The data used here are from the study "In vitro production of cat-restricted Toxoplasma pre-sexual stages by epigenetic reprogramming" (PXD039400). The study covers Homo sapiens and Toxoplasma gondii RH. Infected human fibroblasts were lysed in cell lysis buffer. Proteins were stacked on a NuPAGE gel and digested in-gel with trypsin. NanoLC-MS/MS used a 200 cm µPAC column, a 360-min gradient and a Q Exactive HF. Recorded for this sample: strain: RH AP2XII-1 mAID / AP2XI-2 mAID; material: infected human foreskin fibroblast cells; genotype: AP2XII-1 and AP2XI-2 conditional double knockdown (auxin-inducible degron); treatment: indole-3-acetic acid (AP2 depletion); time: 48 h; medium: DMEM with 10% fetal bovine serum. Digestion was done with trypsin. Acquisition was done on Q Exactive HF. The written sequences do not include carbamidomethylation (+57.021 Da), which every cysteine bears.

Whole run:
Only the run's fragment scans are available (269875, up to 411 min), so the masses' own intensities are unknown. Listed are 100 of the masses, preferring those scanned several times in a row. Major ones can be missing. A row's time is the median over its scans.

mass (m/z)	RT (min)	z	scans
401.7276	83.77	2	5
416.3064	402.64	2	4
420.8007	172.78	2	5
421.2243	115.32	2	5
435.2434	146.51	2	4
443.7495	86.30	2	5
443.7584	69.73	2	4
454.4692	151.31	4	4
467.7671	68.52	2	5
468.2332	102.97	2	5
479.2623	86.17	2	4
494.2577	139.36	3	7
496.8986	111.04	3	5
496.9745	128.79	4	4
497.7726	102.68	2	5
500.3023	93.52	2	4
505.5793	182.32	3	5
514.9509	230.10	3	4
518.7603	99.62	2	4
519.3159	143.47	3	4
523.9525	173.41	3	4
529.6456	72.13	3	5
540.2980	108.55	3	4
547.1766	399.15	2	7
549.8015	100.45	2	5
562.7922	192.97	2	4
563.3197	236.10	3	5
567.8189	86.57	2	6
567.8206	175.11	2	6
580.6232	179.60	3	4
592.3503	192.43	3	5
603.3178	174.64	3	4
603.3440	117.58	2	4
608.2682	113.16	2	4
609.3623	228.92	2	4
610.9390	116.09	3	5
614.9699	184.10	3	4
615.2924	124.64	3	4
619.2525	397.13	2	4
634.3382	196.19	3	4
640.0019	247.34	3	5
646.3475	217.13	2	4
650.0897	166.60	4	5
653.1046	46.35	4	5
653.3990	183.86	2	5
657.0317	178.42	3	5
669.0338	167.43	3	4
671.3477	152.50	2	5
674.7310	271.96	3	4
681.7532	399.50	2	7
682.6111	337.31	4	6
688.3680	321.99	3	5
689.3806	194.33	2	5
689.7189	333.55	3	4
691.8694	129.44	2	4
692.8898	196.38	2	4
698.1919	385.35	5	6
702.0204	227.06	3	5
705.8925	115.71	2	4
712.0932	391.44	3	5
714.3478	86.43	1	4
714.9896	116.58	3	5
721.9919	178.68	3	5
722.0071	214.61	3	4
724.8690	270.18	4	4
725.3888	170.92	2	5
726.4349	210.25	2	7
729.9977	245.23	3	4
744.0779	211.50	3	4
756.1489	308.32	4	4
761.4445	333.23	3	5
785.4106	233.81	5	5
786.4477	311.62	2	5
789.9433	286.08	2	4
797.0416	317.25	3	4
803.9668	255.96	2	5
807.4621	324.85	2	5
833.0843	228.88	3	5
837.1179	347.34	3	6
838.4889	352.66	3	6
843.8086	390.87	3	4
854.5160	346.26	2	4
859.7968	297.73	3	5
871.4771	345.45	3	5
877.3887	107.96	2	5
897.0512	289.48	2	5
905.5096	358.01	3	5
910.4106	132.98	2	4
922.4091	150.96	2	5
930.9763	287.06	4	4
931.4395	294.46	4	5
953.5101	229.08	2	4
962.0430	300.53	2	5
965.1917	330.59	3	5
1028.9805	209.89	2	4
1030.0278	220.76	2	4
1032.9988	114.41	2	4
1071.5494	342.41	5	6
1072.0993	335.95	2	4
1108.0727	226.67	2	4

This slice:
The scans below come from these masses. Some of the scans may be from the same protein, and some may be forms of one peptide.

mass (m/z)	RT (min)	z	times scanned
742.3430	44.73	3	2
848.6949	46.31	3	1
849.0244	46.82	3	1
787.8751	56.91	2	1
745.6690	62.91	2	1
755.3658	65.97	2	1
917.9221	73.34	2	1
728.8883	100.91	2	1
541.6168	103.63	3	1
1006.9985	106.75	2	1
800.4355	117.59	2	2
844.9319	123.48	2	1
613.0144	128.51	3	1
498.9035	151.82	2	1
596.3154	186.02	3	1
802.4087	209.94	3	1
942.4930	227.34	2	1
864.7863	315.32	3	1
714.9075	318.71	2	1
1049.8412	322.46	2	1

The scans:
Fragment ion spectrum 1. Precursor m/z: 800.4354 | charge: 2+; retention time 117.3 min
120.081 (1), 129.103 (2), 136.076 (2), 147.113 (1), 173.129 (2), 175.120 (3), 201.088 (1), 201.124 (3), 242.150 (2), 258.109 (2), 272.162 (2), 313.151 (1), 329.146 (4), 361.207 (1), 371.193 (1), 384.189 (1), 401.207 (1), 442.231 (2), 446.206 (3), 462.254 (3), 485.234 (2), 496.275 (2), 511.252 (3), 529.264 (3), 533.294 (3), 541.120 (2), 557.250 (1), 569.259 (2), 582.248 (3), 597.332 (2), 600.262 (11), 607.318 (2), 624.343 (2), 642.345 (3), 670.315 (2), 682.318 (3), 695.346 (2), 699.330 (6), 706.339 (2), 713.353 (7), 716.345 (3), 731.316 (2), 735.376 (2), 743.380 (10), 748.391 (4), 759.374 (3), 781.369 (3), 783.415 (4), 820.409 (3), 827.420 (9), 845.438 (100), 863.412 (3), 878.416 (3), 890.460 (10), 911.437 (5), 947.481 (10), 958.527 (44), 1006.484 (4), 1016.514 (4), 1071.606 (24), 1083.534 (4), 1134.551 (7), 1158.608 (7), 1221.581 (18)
Assignments:
y1 +K	147.113
y3 +DV	361.207
y4 +T	462.254
y5 +A	533.294
y7 +SQ	748.391
y8 +P	845.438
y9 +L	958.527
y10 +L	1071.606
b2 +SL	201.124
b3 +A	272.162
b4 +E	401.207
b5 +Q	529.264
b6 +L	642.345
y1-H2O	129.103
y8-H2O	827.420
b5-H2O	511.252
b6-H2O	624.343
a2	173.129
int(AE)	201.088
int(QL)	242.150
int(EQ)	258.109
int(PSQ)	313.151
int(AEQ)	329.146
int(EQL)	371.193
int(PSQA)	384.189
int(LAEQ)	442.231
int(PSQAT)	485.234
int(PSQATD)	600.262
Rank 1: SLAEQLLPSQATDVK
Match confidence: confident, 99%
Protein: Alpha-1 type II collagen, putative (BN1205_081090, B9QER9, Toxoplasma gondii)

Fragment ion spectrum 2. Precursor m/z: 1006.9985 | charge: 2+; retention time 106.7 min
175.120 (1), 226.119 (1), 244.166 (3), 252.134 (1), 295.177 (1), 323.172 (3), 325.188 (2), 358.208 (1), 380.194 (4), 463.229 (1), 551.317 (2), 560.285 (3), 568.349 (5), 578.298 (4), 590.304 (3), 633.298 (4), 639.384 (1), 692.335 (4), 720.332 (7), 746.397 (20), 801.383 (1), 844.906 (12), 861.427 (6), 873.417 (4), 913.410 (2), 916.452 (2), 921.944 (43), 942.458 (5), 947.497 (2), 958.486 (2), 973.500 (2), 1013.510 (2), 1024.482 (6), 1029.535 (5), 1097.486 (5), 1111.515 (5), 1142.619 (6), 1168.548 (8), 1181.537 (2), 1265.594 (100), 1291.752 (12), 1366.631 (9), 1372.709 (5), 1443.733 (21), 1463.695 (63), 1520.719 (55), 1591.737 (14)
Assignments:
y1 +R	175.120
y5	590.304
y7 +GV	746.397
y8 +D	861.427
y9 +Y	1024.482
y10 +S	1111.515
y11 +G	1168.548
y12 +P	1265.594
y12++	633.298
y13 +T	1366.631
y14 +P	1463.695
y15 +G	1520.719
y16 +A	1591.737
y17++ +P	844.906
y18++ +G	873.417
y19++ +P	921.944
b4	325.188
int(APG)	226.119
int(PGP)	252.134
int(APGP)	323.172
int(PGPAG)	380.194
Rank 1: VAPGPAGPTPGSYDGVASWAR
Match confidence: confident, 99%
Protein: Alpha-1 type II collagen, putative (BN1205_081090, B9QER9, Toxoplasma gondii)

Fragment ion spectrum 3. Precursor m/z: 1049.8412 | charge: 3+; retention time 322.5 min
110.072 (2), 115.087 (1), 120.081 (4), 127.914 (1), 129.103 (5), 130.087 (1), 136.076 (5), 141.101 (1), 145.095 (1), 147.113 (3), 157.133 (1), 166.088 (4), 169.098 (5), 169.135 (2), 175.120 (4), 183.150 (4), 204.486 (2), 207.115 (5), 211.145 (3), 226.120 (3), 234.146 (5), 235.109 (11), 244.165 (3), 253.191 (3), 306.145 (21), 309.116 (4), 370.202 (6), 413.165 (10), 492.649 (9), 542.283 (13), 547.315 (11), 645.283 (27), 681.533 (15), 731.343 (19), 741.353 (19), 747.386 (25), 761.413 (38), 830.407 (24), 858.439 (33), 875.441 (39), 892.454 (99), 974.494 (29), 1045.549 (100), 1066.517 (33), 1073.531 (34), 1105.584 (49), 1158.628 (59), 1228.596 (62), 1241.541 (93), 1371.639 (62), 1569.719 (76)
Assignments:
y1 +K	147.113
y2 +S	234.146
y5 +EAL	547.315
y7 +AE	747.386
y8 +Q	875.441
y10 +AV	1045.549
y11 +L	1158.628
b5	645.283
b11	1241.541
y1-H2O	129.103
y1-NH3	130.087
int(PEGE)	413.165
immonium Y	136.076
Rank 1: TREEEPSPEGEIVDYEELAVQAEEALSK
Match confidence: probable, 90%
Protein: Condensin complex subunit 1 C-terminal domain-containing protein (BN1205_079130, A0A0F7UXD6, Toxoplasma gondii)

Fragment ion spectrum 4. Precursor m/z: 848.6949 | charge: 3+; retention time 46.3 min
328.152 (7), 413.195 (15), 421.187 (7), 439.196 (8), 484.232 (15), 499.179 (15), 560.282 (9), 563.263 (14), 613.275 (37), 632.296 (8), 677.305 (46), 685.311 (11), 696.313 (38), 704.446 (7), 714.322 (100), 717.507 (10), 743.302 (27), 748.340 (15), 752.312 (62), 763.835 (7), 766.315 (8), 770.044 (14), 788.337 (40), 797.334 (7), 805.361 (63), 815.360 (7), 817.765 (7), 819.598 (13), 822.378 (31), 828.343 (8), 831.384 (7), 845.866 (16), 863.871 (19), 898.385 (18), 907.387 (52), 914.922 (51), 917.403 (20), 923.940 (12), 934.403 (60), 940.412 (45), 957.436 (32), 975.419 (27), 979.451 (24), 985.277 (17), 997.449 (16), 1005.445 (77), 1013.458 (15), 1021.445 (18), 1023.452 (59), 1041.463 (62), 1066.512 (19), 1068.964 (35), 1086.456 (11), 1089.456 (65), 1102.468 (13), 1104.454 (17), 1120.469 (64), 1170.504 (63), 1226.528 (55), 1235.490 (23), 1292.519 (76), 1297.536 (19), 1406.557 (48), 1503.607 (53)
Assignments:
y5	563.263
y6 +N	677.305
y7 +Q	805.361
y8 +E	934.403
y9 +A	1005.445
y10 +D	1120.469
y11 +D	1235.490
y12 +G	1292.519
y13 +N	1406.557
y14 +P	1503.607
y14++	752.312
b3 +FQH	413.195
b4 +A	484.232
b5 +E	613.275
b6 +T	714.322
b8 +PE	940.412
b9 +T	1041.463
y7-NH3	788.337
y10-H2O	1102.468
y14-H2O++	743.302
b6-H2O	696.313
b9-H2O	1023.452
b15-NH3++	797.334
int(ETP)	328.152
int(HAET)	439.196
int(PNGDD)	499.179
Rank 1: FQHAETPETPNGDDAEQNCQGAK
Match confidence: confident, 99%
Protein: Alpha-1 type II collagen, putative (BN1205_081090, B9QER9, Toxoplasma gondii)

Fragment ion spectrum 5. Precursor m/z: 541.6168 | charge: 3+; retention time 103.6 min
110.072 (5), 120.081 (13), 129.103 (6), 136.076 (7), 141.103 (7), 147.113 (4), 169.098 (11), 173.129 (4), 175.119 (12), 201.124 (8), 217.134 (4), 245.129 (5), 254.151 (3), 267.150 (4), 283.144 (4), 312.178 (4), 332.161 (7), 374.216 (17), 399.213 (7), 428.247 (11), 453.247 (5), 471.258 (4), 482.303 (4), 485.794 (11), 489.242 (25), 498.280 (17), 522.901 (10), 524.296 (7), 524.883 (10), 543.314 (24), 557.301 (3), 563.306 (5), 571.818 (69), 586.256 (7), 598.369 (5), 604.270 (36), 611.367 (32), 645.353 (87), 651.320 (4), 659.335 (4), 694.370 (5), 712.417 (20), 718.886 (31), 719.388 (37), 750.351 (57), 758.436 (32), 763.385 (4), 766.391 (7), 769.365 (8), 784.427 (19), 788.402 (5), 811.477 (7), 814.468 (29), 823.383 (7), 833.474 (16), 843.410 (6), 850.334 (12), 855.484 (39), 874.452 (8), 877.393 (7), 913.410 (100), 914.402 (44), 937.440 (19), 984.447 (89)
Assignments:
y1 +R	175.119
y8++	485.794
y10++ +GD	571.818
y11++ +F	645.353
y12++ +F	718.886
y10-NH3++	563.306
immonium F	120.081
y12++ M+1	719.388
Rank 1: GEFFGDRPQTLSIR
Match confidence: confident, 99%
Protein: Condensin complex subunit 1 C-terminal domain-containing protein (BN1205_079130, A0A0F7UXD6, Toxoplasma gondii)

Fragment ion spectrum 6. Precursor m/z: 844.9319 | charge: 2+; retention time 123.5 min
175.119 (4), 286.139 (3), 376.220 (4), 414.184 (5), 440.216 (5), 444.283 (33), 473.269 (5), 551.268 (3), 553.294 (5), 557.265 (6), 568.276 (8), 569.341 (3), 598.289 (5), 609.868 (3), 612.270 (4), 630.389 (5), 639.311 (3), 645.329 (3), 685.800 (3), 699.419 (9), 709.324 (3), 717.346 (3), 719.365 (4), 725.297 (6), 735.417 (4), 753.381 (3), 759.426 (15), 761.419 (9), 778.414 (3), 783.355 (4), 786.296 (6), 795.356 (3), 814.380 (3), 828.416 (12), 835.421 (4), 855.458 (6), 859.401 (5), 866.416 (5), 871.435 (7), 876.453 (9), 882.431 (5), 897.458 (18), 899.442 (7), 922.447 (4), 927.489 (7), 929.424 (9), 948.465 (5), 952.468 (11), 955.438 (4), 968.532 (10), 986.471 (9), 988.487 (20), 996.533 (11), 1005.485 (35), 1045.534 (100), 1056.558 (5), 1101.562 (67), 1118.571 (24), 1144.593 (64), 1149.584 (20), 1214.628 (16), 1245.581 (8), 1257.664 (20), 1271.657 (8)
Assignments:
y4	444.283
y6 +SV	630.389
y7 +M	761.419
y8 +D	876.453
y11 +GPA	1101.562
y12 +L	1214.628
y13 +G	1271.657
b7-H2O	568.276
parent-NH3++	835.421
Rank 1: GETGAGLGPADMSVPSLK isolated at M+2
Match confidence: likely, 70%
Protein: Alpha-1 type II collagen, putative (BN1205_081090, B9QER9, Toxoplasma gondii), if the peptide is right

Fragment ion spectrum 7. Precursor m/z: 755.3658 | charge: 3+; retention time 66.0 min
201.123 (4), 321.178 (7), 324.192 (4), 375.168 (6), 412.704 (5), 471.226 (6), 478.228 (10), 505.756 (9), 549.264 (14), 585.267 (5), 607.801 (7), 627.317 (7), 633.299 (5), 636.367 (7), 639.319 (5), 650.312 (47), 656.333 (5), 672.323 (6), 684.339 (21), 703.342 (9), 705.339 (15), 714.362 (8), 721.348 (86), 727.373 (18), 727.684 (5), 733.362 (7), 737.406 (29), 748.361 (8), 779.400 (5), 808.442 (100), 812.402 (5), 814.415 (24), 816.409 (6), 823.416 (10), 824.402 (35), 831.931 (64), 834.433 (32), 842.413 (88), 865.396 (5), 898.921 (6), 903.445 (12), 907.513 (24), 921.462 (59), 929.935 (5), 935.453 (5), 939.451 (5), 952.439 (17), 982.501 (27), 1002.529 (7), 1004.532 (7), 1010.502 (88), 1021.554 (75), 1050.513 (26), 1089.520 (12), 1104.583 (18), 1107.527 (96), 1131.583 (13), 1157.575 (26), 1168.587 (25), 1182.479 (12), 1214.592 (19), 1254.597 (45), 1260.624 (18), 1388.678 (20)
Assignments:
y4	478.228
y5 +A	549.264
y6 +T	650.312
y7 +A	721.348
y8 +L	834.433
y9 +S	921.462
y10 +E	1050.513
y11 +G	1107.527
y12 +F	1254.597
b6	627.317
b7 +G	684.339
b9 +AS	842.413
b11 +PA	1010.502
b11++	505.756
b12 +F	1157.575
b13 +G	1214.592
b13++	607.801
b14++ +E	672.323
y7-H2O	703.342
y9-H2O	903.445
y11-H2O	1089.520
b9-H2O	824.402
b9-H2O++	412.704
a9	814.415
a11	982.501
int(SL)	201.123
Rank 1: RQPTGSGASPAFGESLATASSER
Match confidence: probable, 90%
Protein: Alpha-1 type II collagen, putative (BN1205_081090, B9QER9, Toxoplasma gondii)

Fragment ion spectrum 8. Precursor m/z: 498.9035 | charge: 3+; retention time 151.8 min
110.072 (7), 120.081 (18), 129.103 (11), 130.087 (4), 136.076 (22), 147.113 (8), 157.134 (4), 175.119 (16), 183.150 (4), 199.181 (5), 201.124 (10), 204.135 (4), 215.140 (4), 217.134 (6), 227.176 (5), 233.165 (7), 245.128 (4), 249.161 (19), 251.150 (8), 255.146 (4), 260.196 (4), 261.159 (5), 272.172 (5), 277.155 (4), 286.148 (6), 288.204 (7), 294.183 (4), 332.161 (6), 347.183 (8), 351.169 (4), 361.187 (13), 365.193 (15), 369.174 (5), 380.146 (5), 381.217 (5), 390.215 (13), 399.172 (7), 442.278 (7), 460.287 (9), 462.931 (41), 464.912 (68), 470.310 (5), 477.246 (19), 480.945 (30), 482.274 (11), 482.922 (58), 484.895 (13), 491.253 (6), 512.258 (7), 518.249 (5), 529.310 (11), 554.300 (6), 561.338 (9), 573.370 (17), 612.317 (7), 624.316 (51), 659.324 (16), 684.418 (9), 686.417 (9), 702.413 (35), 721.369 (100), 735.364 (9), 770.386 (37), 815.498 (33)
Assignments:
y1 +K	147.113
y2 +F	294.183
y3 +S	381.217
y4 +M	512.258
y5 +F	659.324
b2 +HL	251.150
b3 +N	365.193
y1-H2O	129.103
y1-NH3	130.087
y2-NH3	277.155
b3-H2O	347.183
immonium H	110.072
immonium F	120.081
Rank 1: HLNPDCVFMSFK
Match confidence: probable, 90%
Protein: DNA /pantothenate metabolism flavoprotein (BN1205_010000, B9QI49, Toxoplasma gondii)
Apparently also in the isolation window: YLPFSWGK (2+), giving y2 204.135, y3 390.215, y4 477.246, y5 624.316, y6 721.369

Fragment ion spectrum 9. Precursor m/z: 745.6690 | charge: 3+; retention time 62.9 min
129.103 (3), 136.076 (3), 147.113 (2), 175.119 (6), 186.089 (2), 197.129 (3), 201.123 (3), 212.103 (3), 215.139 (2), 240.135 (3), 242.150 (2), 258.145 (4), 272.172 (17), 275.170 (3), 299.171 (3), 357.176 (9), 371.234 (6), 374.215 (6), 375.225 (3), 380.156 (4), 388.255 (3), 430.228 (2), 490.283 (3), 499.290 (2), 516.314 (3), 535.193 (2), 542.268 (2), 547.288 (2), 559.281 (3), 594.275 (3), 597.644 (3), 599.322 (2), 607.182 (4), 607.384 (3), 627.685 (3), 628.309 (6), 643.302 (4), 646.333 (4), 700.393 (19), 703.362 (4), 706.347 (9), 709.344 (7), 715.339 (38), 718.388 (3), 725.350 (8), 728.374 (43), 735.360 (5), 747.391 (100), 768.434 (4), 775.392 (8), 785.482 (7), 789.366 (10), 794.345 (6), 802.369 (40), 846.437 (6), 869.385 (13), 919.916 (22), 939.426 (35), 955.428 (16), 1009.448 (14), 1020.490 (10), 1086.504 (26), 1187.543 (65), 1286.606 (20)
Assignments:
y1 +R	175.119
y3 +AQ	374.215
y6 +PED	715.339
y7 +S	802.369
y8 +H	939.426
y9 +F	1086.504
y10 +T	1187.543
y10++	594.275
y11 +V	1286.606
y12++ +Y	725.350
y14++ +GA	789.366
y15++ +C	869.385
y16++ +T	919.916
y17++ +A	955.428
b3 +GGP	212.103
b5-NH3	380.156
int(NA)	186.089
int(VT)	201.123
immonium Y	136.076
Rank 1: GGPNATCGAYVTFHSPEDAQR
Match confidence: confident, 99%
Protein: Alpha-1 type II collagen, putative (BN1205_081090, B9QER9, Toxoplasma gondii)

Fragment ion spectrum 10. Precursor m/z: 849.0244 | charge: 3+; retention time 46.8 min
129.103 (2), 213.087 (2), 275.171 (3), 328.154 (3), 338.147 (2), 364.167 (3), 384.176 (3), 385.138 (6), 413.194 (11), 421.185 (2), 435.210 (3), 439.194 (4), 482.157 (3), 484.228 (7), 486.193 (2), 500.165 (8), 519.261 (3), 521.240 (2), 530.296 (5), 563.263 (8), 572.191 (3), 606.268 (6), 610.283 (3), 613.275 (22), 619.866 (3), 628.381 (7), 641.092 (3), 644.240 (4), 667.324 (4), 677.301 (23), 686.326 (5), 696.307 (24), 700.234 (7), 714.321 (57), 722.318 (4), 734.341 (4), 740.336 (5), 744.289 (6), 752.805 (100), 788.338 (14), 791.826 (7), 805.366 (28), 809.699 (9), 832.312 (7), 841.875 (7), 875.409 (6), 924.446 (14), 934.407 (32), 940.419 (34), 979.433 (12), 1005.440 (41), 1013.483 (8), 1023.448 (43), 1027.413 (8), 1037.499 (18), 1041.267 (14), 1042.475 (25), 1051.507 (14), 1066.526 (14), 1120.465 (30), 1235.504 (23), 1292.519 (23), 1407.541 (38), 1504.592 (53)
Relative to scan 4, the neutral mass is about 0.99 Da heavier. Recurring here: that scan's y5, y6, y7, y8, y9, y10, y11 and y12. Shifted by that mass, divided by the ion's charge: scan 4's y13 to 1407.541, y14 to 1504.592, y14++ to 752.805.
Assignments:
y3 +GAK	275.171
y5 +CQ	563.263
y6 +N	677.301
y7 +Q	805.366
y8 +E	934.407
y9 +A	1005.440
y10 +D	1120.465
y11 +D	1235.504
y12 +G	1292.519
y13 +N[Deamidated]	1407.541
y14 +P	1504.592
y14++	752.805
b3 +FQH	413.194
b4 +A	484.228
b5 +E	613.275
b6 +T	714.321
b8 +PE	940.419
b9++ +T	521.240
y1-H2O	129.103
y7-NH3	788.338
y14-NH3++	744.289
b6-H2O	696.307
b9-H2O	1023.448
a6	686.326
int(PN[Deamidated])	213.087
int(HAE)	338.147
int(PN[Deamidated]GD)	385.138
int(HAET)	439.194
int(PN[Deamidated]GDD)	500.165
Rank 1: FQHAETPETPN[Deamidated]GDDAEQNCQGAK
Match confidence: probable, 90%
Protein: Alpha-1 type II collagen, putative (BN1205_081090, B9QER9, Toxoplasma gondii)

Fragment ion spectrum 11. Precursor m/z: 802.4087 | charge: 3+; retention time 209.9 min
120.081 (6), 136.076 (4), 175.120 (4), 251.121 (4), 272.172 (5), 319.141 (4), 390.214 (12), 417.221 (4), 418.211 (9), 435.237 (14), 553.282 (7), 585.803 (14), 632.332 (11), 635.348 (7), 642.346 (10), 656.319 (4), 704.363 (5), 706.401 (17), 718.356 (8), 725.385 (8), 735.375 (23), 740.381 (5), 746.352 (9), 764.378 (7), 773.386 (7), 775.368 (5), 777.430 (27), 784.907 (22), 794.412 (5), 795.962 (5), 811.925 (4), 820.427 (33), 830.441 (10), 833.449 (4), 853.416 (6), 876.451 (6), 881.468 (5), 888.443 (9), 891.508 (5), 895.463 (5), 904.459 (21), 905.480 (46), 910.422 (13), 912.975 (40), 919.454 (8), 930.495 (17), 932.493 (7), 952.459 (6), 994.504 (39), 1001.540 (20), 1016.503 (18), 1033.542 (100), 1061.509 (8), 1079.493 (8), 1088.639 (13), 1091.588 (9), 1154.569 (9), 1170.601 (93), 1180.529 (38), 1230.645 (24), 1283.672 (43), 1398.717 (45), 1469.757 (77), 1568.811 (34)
Assignments:
y1 +R	175.120
y3 +PY	435.237
y5 +SL	635.348
y6 +A	706.401
y7 +A	777.430
y8 +Q	905.480
y9 +Q	1033.542
y10 +H	1170.601
y10++	585.803
y11 +L	1283.672
y11++	642.346
y12 +D	1398.717
y13 +A	1469.757
y13++	735.375
y14 +V	1568.811
y14++	784.907
y15++ +A	820.427
y17++ +GQ	912.975
y18++ +Y	994.504
b4	319.141
b5 +V	418.211
y3-H2O	417.221
y8-NH3	888.443
y9-NH3	1016.503
y15-NH3++	811.925
y17-NH3++	904.459
a5	390.214
immonium F	120.081
immonium Y	136.076
Rank 1: GFGGVYGQAVADLHQQAASLPYR
Match confidence: confident, 99%
Protein: Alpha-1 type II collagen, putative (BN1205_081090, B9QER9, Toxoplasma gondii)

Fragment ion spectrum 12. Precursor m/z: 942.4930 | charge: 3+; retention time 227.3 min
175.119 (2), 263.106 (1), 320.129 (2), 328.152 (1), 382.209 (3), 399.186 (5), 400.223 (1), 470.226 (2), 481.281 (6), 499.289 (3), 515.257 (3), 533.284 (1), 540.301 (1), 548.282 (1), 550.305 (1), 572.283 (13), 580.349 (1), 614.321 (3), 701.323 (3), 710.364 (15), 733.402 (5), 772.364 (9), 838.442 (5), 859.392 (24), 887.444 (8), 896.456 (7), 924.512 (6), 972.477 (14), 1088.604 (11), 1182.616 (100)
Assignments:
y1 +R	175.119
y4 +PQD	515.257
y5 +G	572.283
y6 +E	701.323
y7 +A	772.364
y8 +S	859.392
y9 +L	972.477
y11 +PL	1182.616
b4	400.223
b5 +V	499.289
b4-H2O	382.209
b5-H2O	481.281
b6-H2O	580.349
int(TSM)	320.129
Rank 1: AVQTVVLAGGGEQTSMLPLLSAEGPQDR isolated at M+1
Match confidence: probable, 90%
Protein: Alpha-1 type II collagen, putative (BN1205_081090, B9QER9, Toxoplasma gondii)

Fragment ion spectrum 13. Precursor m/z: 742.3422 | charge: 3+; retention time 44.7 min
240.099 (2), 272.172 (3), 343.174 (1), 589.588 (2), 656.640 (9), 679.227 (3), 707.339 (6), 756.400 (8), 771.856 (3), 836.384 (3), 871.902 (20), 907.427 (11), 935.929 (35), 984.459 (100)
Assignments:
y2 +PR	272.172
y7	756.400
y12++	707.339
y13++ +E	771.856
y14++ +E	836.384
y15++ +A	871.902
y16++ +A	907.427
y17++ +G	935.929
y18++ +P	984.459
y18+++	656.640
b2-H2O	240.099
Rank 1: EQPGAAEEEREQDSQAPTPR
Match confidence: probable, 90%
Protein: Alpha-1 type II collagen, putative (BN1205_081090, B9QER9, Toxoplasma gondii)

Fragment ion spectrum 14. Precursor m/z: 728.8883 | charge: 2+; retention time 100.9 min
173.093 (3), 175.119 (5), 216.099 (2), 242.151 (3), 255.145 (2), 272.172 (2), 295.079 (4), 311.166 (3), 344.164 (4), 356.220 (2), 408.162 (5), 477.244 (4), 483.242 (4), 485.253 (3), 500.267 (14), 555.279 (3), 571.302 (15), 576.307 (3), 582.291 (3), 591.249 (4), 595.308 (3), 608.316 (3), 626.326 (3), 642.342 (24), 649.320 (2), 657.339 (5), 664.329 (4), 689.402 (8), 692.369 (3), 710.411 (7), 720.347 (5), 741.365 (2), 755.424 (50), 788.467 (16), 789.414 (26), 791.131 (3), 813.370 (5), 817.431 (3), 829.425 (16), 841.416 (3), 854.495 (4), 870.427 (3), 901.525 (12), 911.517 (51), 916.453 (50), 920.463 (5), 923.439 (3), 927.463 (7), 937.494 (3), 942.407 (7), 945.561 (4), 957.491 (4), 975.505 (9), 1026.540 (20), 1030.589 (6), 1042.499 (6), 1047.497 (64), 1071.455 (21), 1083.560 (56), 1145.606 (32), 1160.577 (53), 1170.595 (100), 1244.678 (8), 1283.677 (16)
Assignments:
y1 +R	175.119
y2 +P	272.172
y4 +PM	500.267
y5 +A	571.302
y6 +A	642.342
y7 +L	755.424
y8 +V	854.495
y9 +G	911.517
y10 +D	1026.540
y11 +G	1083.560
y12 +S	1170.595
y13 +L	1283.677
b2 +TA	173.093
y2-NH3	255.145
y4-NH3	483.242
Rank 1: TALSGDGVLAAPMPR isolated at M+1
Match confidence: confident, 99%
Protein: Alpha-1 type II collagen, putative (BN1205_081090, B9QER9, Toxoplasma gondii)

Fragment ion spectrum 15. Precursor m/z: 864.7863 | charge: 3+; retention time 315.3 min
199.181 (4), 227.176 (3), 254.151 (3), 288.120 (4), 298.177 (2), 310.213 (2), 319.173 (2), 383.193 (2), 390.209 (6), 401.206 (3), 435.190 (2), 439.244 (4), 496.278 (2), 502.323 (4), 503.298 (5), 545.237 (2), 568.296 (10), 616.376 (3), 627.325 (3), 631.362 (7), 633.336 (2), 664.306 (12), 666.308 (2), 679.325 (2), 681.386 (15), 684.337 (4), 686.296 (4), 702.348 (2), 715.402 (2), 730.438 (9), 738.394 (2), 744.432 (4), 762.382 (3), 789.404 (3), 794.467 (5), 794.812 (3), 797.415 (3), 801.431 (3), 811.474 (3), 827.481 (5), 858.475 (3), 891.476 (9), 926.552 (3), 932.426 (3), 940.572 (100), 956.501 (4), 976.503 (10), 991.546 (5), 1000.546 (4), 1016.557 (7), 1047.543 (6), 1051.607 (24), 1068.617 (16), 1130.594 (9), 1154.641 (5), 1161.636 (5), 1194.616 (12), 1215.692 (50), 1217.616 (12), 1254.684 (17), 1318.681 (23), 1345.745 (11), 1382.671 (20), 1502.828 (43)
Assignments: -
Rank 1: unassigned
Seems to contain ions of: GTLMELGISPIVTSGM[Oxidation]VM[Oxidation]QLLAGSR (3+), giving y3 319.173, y4 390.209, y5 503.298, y6 616.376, b7 702.348, y7 744.432, y8 891.476, y13 1382.671

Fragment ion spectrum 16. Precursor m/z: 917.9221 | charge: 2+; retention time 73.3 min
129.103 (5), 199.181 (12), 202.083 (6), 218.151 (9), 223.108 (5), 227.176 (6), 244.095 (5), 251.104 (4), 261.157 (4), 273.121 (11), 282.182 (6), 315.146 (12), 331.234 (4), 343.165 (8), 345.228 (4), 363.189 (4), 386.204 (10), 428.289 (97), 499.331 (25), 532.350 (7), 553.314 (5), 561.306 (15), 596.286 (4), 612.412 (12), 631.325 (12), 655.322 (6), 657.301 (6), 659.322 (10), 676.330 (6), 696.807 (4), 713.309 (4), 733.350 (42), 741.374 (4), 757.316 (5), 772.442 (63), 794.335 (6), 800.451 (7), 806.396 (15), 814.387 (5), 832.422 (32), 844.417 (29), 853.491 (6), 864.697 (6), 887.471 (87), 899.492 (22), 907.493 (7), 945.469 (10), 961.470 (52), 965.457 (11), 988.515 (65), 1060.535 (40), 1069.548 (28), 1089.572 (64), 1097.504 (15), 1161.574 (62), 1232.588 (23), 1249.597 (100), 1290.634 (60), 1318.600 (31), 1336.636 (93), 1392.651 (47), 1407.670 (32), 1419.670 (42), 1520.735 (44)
Assignments:
y5	561.306
y6 +D	676.330
y7 +G	733.350
y8 +V	832.422
y9 +E	961.470
y10 +V	1060.535
y11 +T	1161.574
y12 +E	1290.634
y13 +E	1419.670
y14 +T	1520.735
b3 +DAG	244.095
b8-H2O	757.316
Rank 1: DAGATEETVEVGDSLEGR
Match confidence: confident, 99%
Protein: Alpha-1 type II collagen, putative (BN1205_081090, B9QER9, Toxoplasma gondii)

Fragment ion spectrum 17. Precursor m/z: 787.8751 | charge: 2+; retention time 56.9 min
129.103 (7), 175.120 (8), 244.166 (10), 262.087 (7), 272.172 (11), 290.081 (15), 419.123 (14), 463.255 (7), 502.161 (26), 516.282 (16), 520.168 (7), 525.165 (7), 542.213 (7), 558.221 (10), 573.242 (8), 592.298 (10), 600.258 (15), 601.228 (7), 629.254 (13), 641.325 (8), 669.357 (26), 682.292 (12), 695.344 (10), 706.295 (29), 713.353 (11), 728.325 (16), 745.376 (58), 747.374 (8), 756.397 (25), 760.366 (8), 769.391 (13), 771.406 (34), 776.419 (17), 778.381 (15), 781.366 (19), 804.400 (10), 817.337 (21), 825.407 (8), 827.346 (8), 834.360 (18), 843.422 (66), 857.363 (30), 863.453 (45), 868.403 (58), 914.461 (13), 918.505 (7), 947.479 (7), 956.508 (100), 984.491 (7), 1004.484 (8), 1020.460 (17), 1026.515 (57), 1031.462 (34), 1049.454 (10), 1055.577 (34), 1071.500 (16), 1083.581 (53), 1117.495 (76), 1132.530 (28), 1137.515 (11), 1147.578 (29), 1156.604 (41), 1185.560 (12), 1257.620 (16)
Assignments:
y2 +PK	244.166
y7	669.357
y8 +S	756.397
y9 +S	843.422
y10 +L	956.508
y11 +V	1055.577
b2 +CE	290.081
b3 +E	419.123
b4 +T	520.168
y1-H2O	129.103
y9-H2O	825.407
b4-H2O	502.161
b5-H2O	601.228
a2	262.087
Rank 1: CEETVLSSPADAAPK
Match confidence: confident, 99%
Protein: Alpha-1 type II collagen, putative (BN1205_081090, B9QER9, Toxoplasma gondii)

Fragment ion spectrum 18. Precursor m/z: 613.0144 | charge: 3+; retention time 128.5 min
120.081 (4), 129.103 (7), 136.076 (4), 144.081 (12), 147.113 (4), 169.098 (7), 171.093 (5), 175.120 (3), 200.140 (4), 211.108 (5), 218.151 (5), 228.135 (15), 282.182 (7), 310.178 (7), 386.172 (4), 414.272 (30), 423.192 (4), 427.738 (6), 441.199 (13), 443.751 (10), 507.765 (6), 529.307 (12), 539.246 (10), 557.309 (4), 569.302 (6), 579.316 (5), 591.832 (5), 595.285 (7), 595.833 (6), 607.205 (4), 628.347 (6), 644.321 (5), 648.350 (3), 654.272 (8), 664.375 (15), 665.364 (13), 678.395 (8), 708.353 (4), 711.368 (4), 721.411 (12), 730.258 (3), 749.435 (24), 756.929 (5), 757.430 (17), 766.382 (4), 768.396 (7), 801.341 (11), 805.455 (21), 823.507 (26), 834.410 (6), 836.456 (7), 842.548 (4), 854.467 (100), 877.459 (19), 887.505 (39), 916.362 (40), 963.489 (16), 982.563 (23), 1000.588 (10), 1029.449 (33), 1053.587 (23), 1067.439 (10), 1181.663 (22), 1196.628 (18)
Assignments:
y1 +K	147.113
y2 +A	218.151
y4 +PV	414.272
y5 +D	529.307
y6 +D	644.321
y8 +PI	854.467
y8++	427.738
y9 +K	982.563
y10 +A	1053.587
y12 +GA	1181.663
y14++ +IF	721.411
y15++ +A	756.929
y16++ +P	805.455
b2 +LN	228.135
y1-H2O	129.103
y8-H2O	836.456
b2-NH3	211.108
a2	200.140
int(PAI)	282.182
int(PIDD)	441.199
int(PAIFGA)	557.309
immonium F	120.081
Rank 1: LNPAIFGAAKPIDDPVAK
Match confidence: confident, 99%
Protein: Alpha-1 type II collagen, putative (BN1205_081090, B9QER9, Toxoplasma gondii)

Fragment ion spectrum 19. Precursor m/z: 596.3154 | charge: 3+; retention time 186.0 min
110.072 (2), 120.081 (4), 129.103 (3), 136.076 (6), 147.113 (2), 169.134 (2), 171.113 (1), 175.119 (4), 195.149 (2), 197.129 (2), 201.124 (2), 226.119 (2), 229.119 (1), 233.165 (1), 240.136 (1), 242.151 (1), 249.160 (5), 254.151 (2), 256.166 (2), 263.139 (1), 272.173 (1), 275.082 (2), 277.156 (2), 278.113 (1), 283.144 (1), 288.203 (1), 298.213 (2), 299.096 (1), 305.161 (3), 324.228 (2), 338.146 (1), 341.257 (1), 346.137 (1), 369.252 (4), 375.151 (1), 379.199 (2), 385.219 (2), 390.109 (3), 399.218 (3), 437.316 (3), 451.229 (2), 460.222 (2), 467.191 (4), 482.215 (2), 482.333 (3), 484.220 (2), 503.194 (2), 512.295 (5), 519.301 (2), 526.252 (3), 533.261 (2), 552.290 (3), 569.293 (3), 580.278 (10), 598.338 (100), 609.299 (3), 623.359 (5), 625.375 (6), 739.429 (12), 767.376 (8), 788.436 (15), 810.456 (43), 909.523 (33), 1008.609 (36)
Assignments:
y1 +R	175.119
y3 +HS	399.218
y4 +L	512.295
y5 +L	625.375
y6 +N	739.429
y7 +A	810.456
y8 +V	909.523
y9 +V	1008.609
b2 +LY	277.156
a2	249.160
int(VA)	171.113
int(DI-CO)	201.124
int(DI)	229.119
int(NC)	275.082
int(YN)	278.113
int(NCD)	390.109
int(NCDI)	503.194
immonium H	110.072
immonium Y	136.076
Rank 1: LYNCDIVVANLLHSR
Match confidence: confident, 99%
Protein: DNA /pantothenate metabolism flavoprotein (BN1205_010000, B9QI49, Toxoplasma gondii)

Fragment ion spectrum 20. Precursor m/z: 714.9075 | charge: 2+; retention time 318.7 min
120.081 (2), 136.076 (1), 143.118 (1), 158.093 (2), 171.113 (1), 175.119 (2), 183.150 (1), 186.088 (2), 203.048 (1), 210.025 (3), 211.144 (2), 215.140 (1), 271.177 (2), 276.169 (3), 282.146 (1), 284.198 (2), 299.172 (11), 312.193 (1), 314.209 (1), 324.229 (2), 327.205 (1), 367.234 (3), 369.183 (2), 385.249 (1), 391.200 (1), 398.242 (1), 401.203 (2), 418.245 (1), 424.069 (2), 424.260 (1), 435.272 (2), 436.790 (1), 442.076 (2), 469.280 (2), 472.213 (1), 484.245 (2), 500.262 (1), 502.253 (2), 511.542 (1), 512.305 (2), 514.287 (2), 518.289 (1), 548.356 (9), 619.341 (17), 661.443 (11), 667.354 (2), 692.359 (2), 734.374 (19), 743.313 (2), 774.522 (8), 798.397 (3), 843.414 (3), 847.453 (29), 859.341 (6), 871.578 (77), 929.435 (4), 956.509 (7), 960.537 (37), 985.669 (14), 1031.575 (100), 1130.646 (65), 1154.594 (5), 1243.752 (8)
Assignments:
y1 +R	175.119
y2 +T	276.169
y4 +IE	518.289
y5 +T	619.341
y6 +D	734.374
y7 +L	847.453
y8 +L	960.537
y9 +A	1031.575
y10 +V	1130.646
b2 +NA	186.088
b3 +L	299.172
b4 +V	398.242
b5 +A	469.280
b3-NH3	282.146
a2	158.093
a3	271.177
int(VA-CO)	143.118
int(VA)	171.113
int(TI)	215.140
int(ALV)	284.198
Rank 1: NALVALLDTIETR
Match confidence: confident, 99%
Protein: Condensin complex subunit 1 C-terminal domain-containing protein (BN1205_079130, A0A0F7UXD6, Toxoplasma gondii)

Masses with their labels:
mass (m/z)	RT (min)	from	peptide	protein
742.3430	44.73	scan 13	EQPGAAEEEREQDSQAPTPR	Alpha-1 type II collagen, putative (B9QER9)
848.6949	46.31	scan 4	FQHAETPETPNGDDAEQNCQGAK	Alpha-1 type II collagen, putative (B9QER9)
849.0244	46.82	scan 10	FQHAETPETPN[Deamidated]GDDAEQNCQGAK	Alpha-1 type II collagen, putative (B9QER9)
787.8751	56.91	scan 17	CEETVLSSPADAAPK	Alpha-1 type II collagen, putative (B9QER9)
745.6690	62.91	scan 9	GGPNATCGAYVTFHSPEDAQR	Alpha-1 type II collagen, putative (B9QER9)
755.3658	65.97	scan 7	RQPTGSGASPAFGESLATASSER	Alpha-1 type II collagen, putative (B9QER9)
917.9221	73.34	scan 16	DAGATEETVEVGDSLEGR	Alpha-1 type II collagen, putative (B9QER9)
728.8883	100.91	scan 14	TALSGDGVLAAPMPR isolated at M+1	Alpha-1 type II collagen, putative (B9QER9)
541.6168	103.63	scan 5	GEFFGDRPQTLSIR	Condensin complex subunit 1 C-terminal domain-containing protein (A0A0F7UXD6)
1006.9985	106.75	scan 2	VAPGPAGPTPGSYDGVASWAR	Alpha-1 type II collagen, putative (B9QER9)
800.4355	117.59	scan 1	SLAEQLLPSQATDVK	Alpha-1 type II collagen, putative (B9QER9)
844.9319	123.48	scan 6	GETGAGLGPADMSVPSLK isolated at M+2 (uncertain)	Alpha-1 type II collagen, putative (B9QER9), if the peptide is right
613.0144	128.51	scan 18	LNPAIFGAAKPIDDPVAK	Alpha-1 type II collagen, putative (B9QER9)
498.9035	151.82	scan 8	HLNPDCVFMSFK	DNA /pantothenate metabolism flavoprotein (B9QI49)
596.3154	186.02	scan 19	LYNCDIVVANLLHSR	DNA /pantothenate metabolism flavoprotein (B9QI49)
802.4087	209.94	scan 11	GFGGVYGQAVADLHQQAASLPYR	Alpha-1 type II collagen, putative (B9QER9)
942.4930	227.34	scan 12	AVQTVVLAGGGEQTSMLPLLSAEGPQDR isolated at M+1	Alpha-1 type II collagen, putative (B9QER9)
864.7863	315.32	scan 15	no label	-
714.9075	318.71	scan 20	NALVALLDTIETR	Condensin complex subunit 1 C-terminal domain-containing protein (A0A0F7UXD6)
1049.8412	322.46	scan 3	TREEEPSPEGEIVDYEELAVQAEEALSK	Condensin complex subunit 1 C-terminal domain-containing protein (A0A0F7UXD6)

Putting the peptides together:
- Scans 1, 2, 4, 7, 9, 10, 11, 12, 13, 14, 16, 17 and 18: 12 peptides of Alpha-1 type II collagen, putative (BN1205_081090, B9QER9, Toxoplasma gondii). These scans cover residues 18-32, 281-301, 391-413, 549-589, 1059-1073, 1081-1101, 1111-1138, 1163-1177, 1223-1240, 1398-1420 and 1508-1527 of its 1564 residues. Scan 6 may belong here too.
- Scans 3, 5 and 20: 3 peptides of Condensin complex subunit 1 C-terminal domain-containing protein (BN1205_079130, A0A0F7UXD6, Toxoplasma gondii). These scans cover residues 568-580, 1062-1089 and 1891-1904 of its 2473 residues.
- Scans 8 and 19: 2 peptides of DNA /pantothenate metabolism flavoprotein (BN1205_010000, B9QI49, Toxoplasma gondii). These scans cover residues 438-449 and 467-481 of its 555 residues.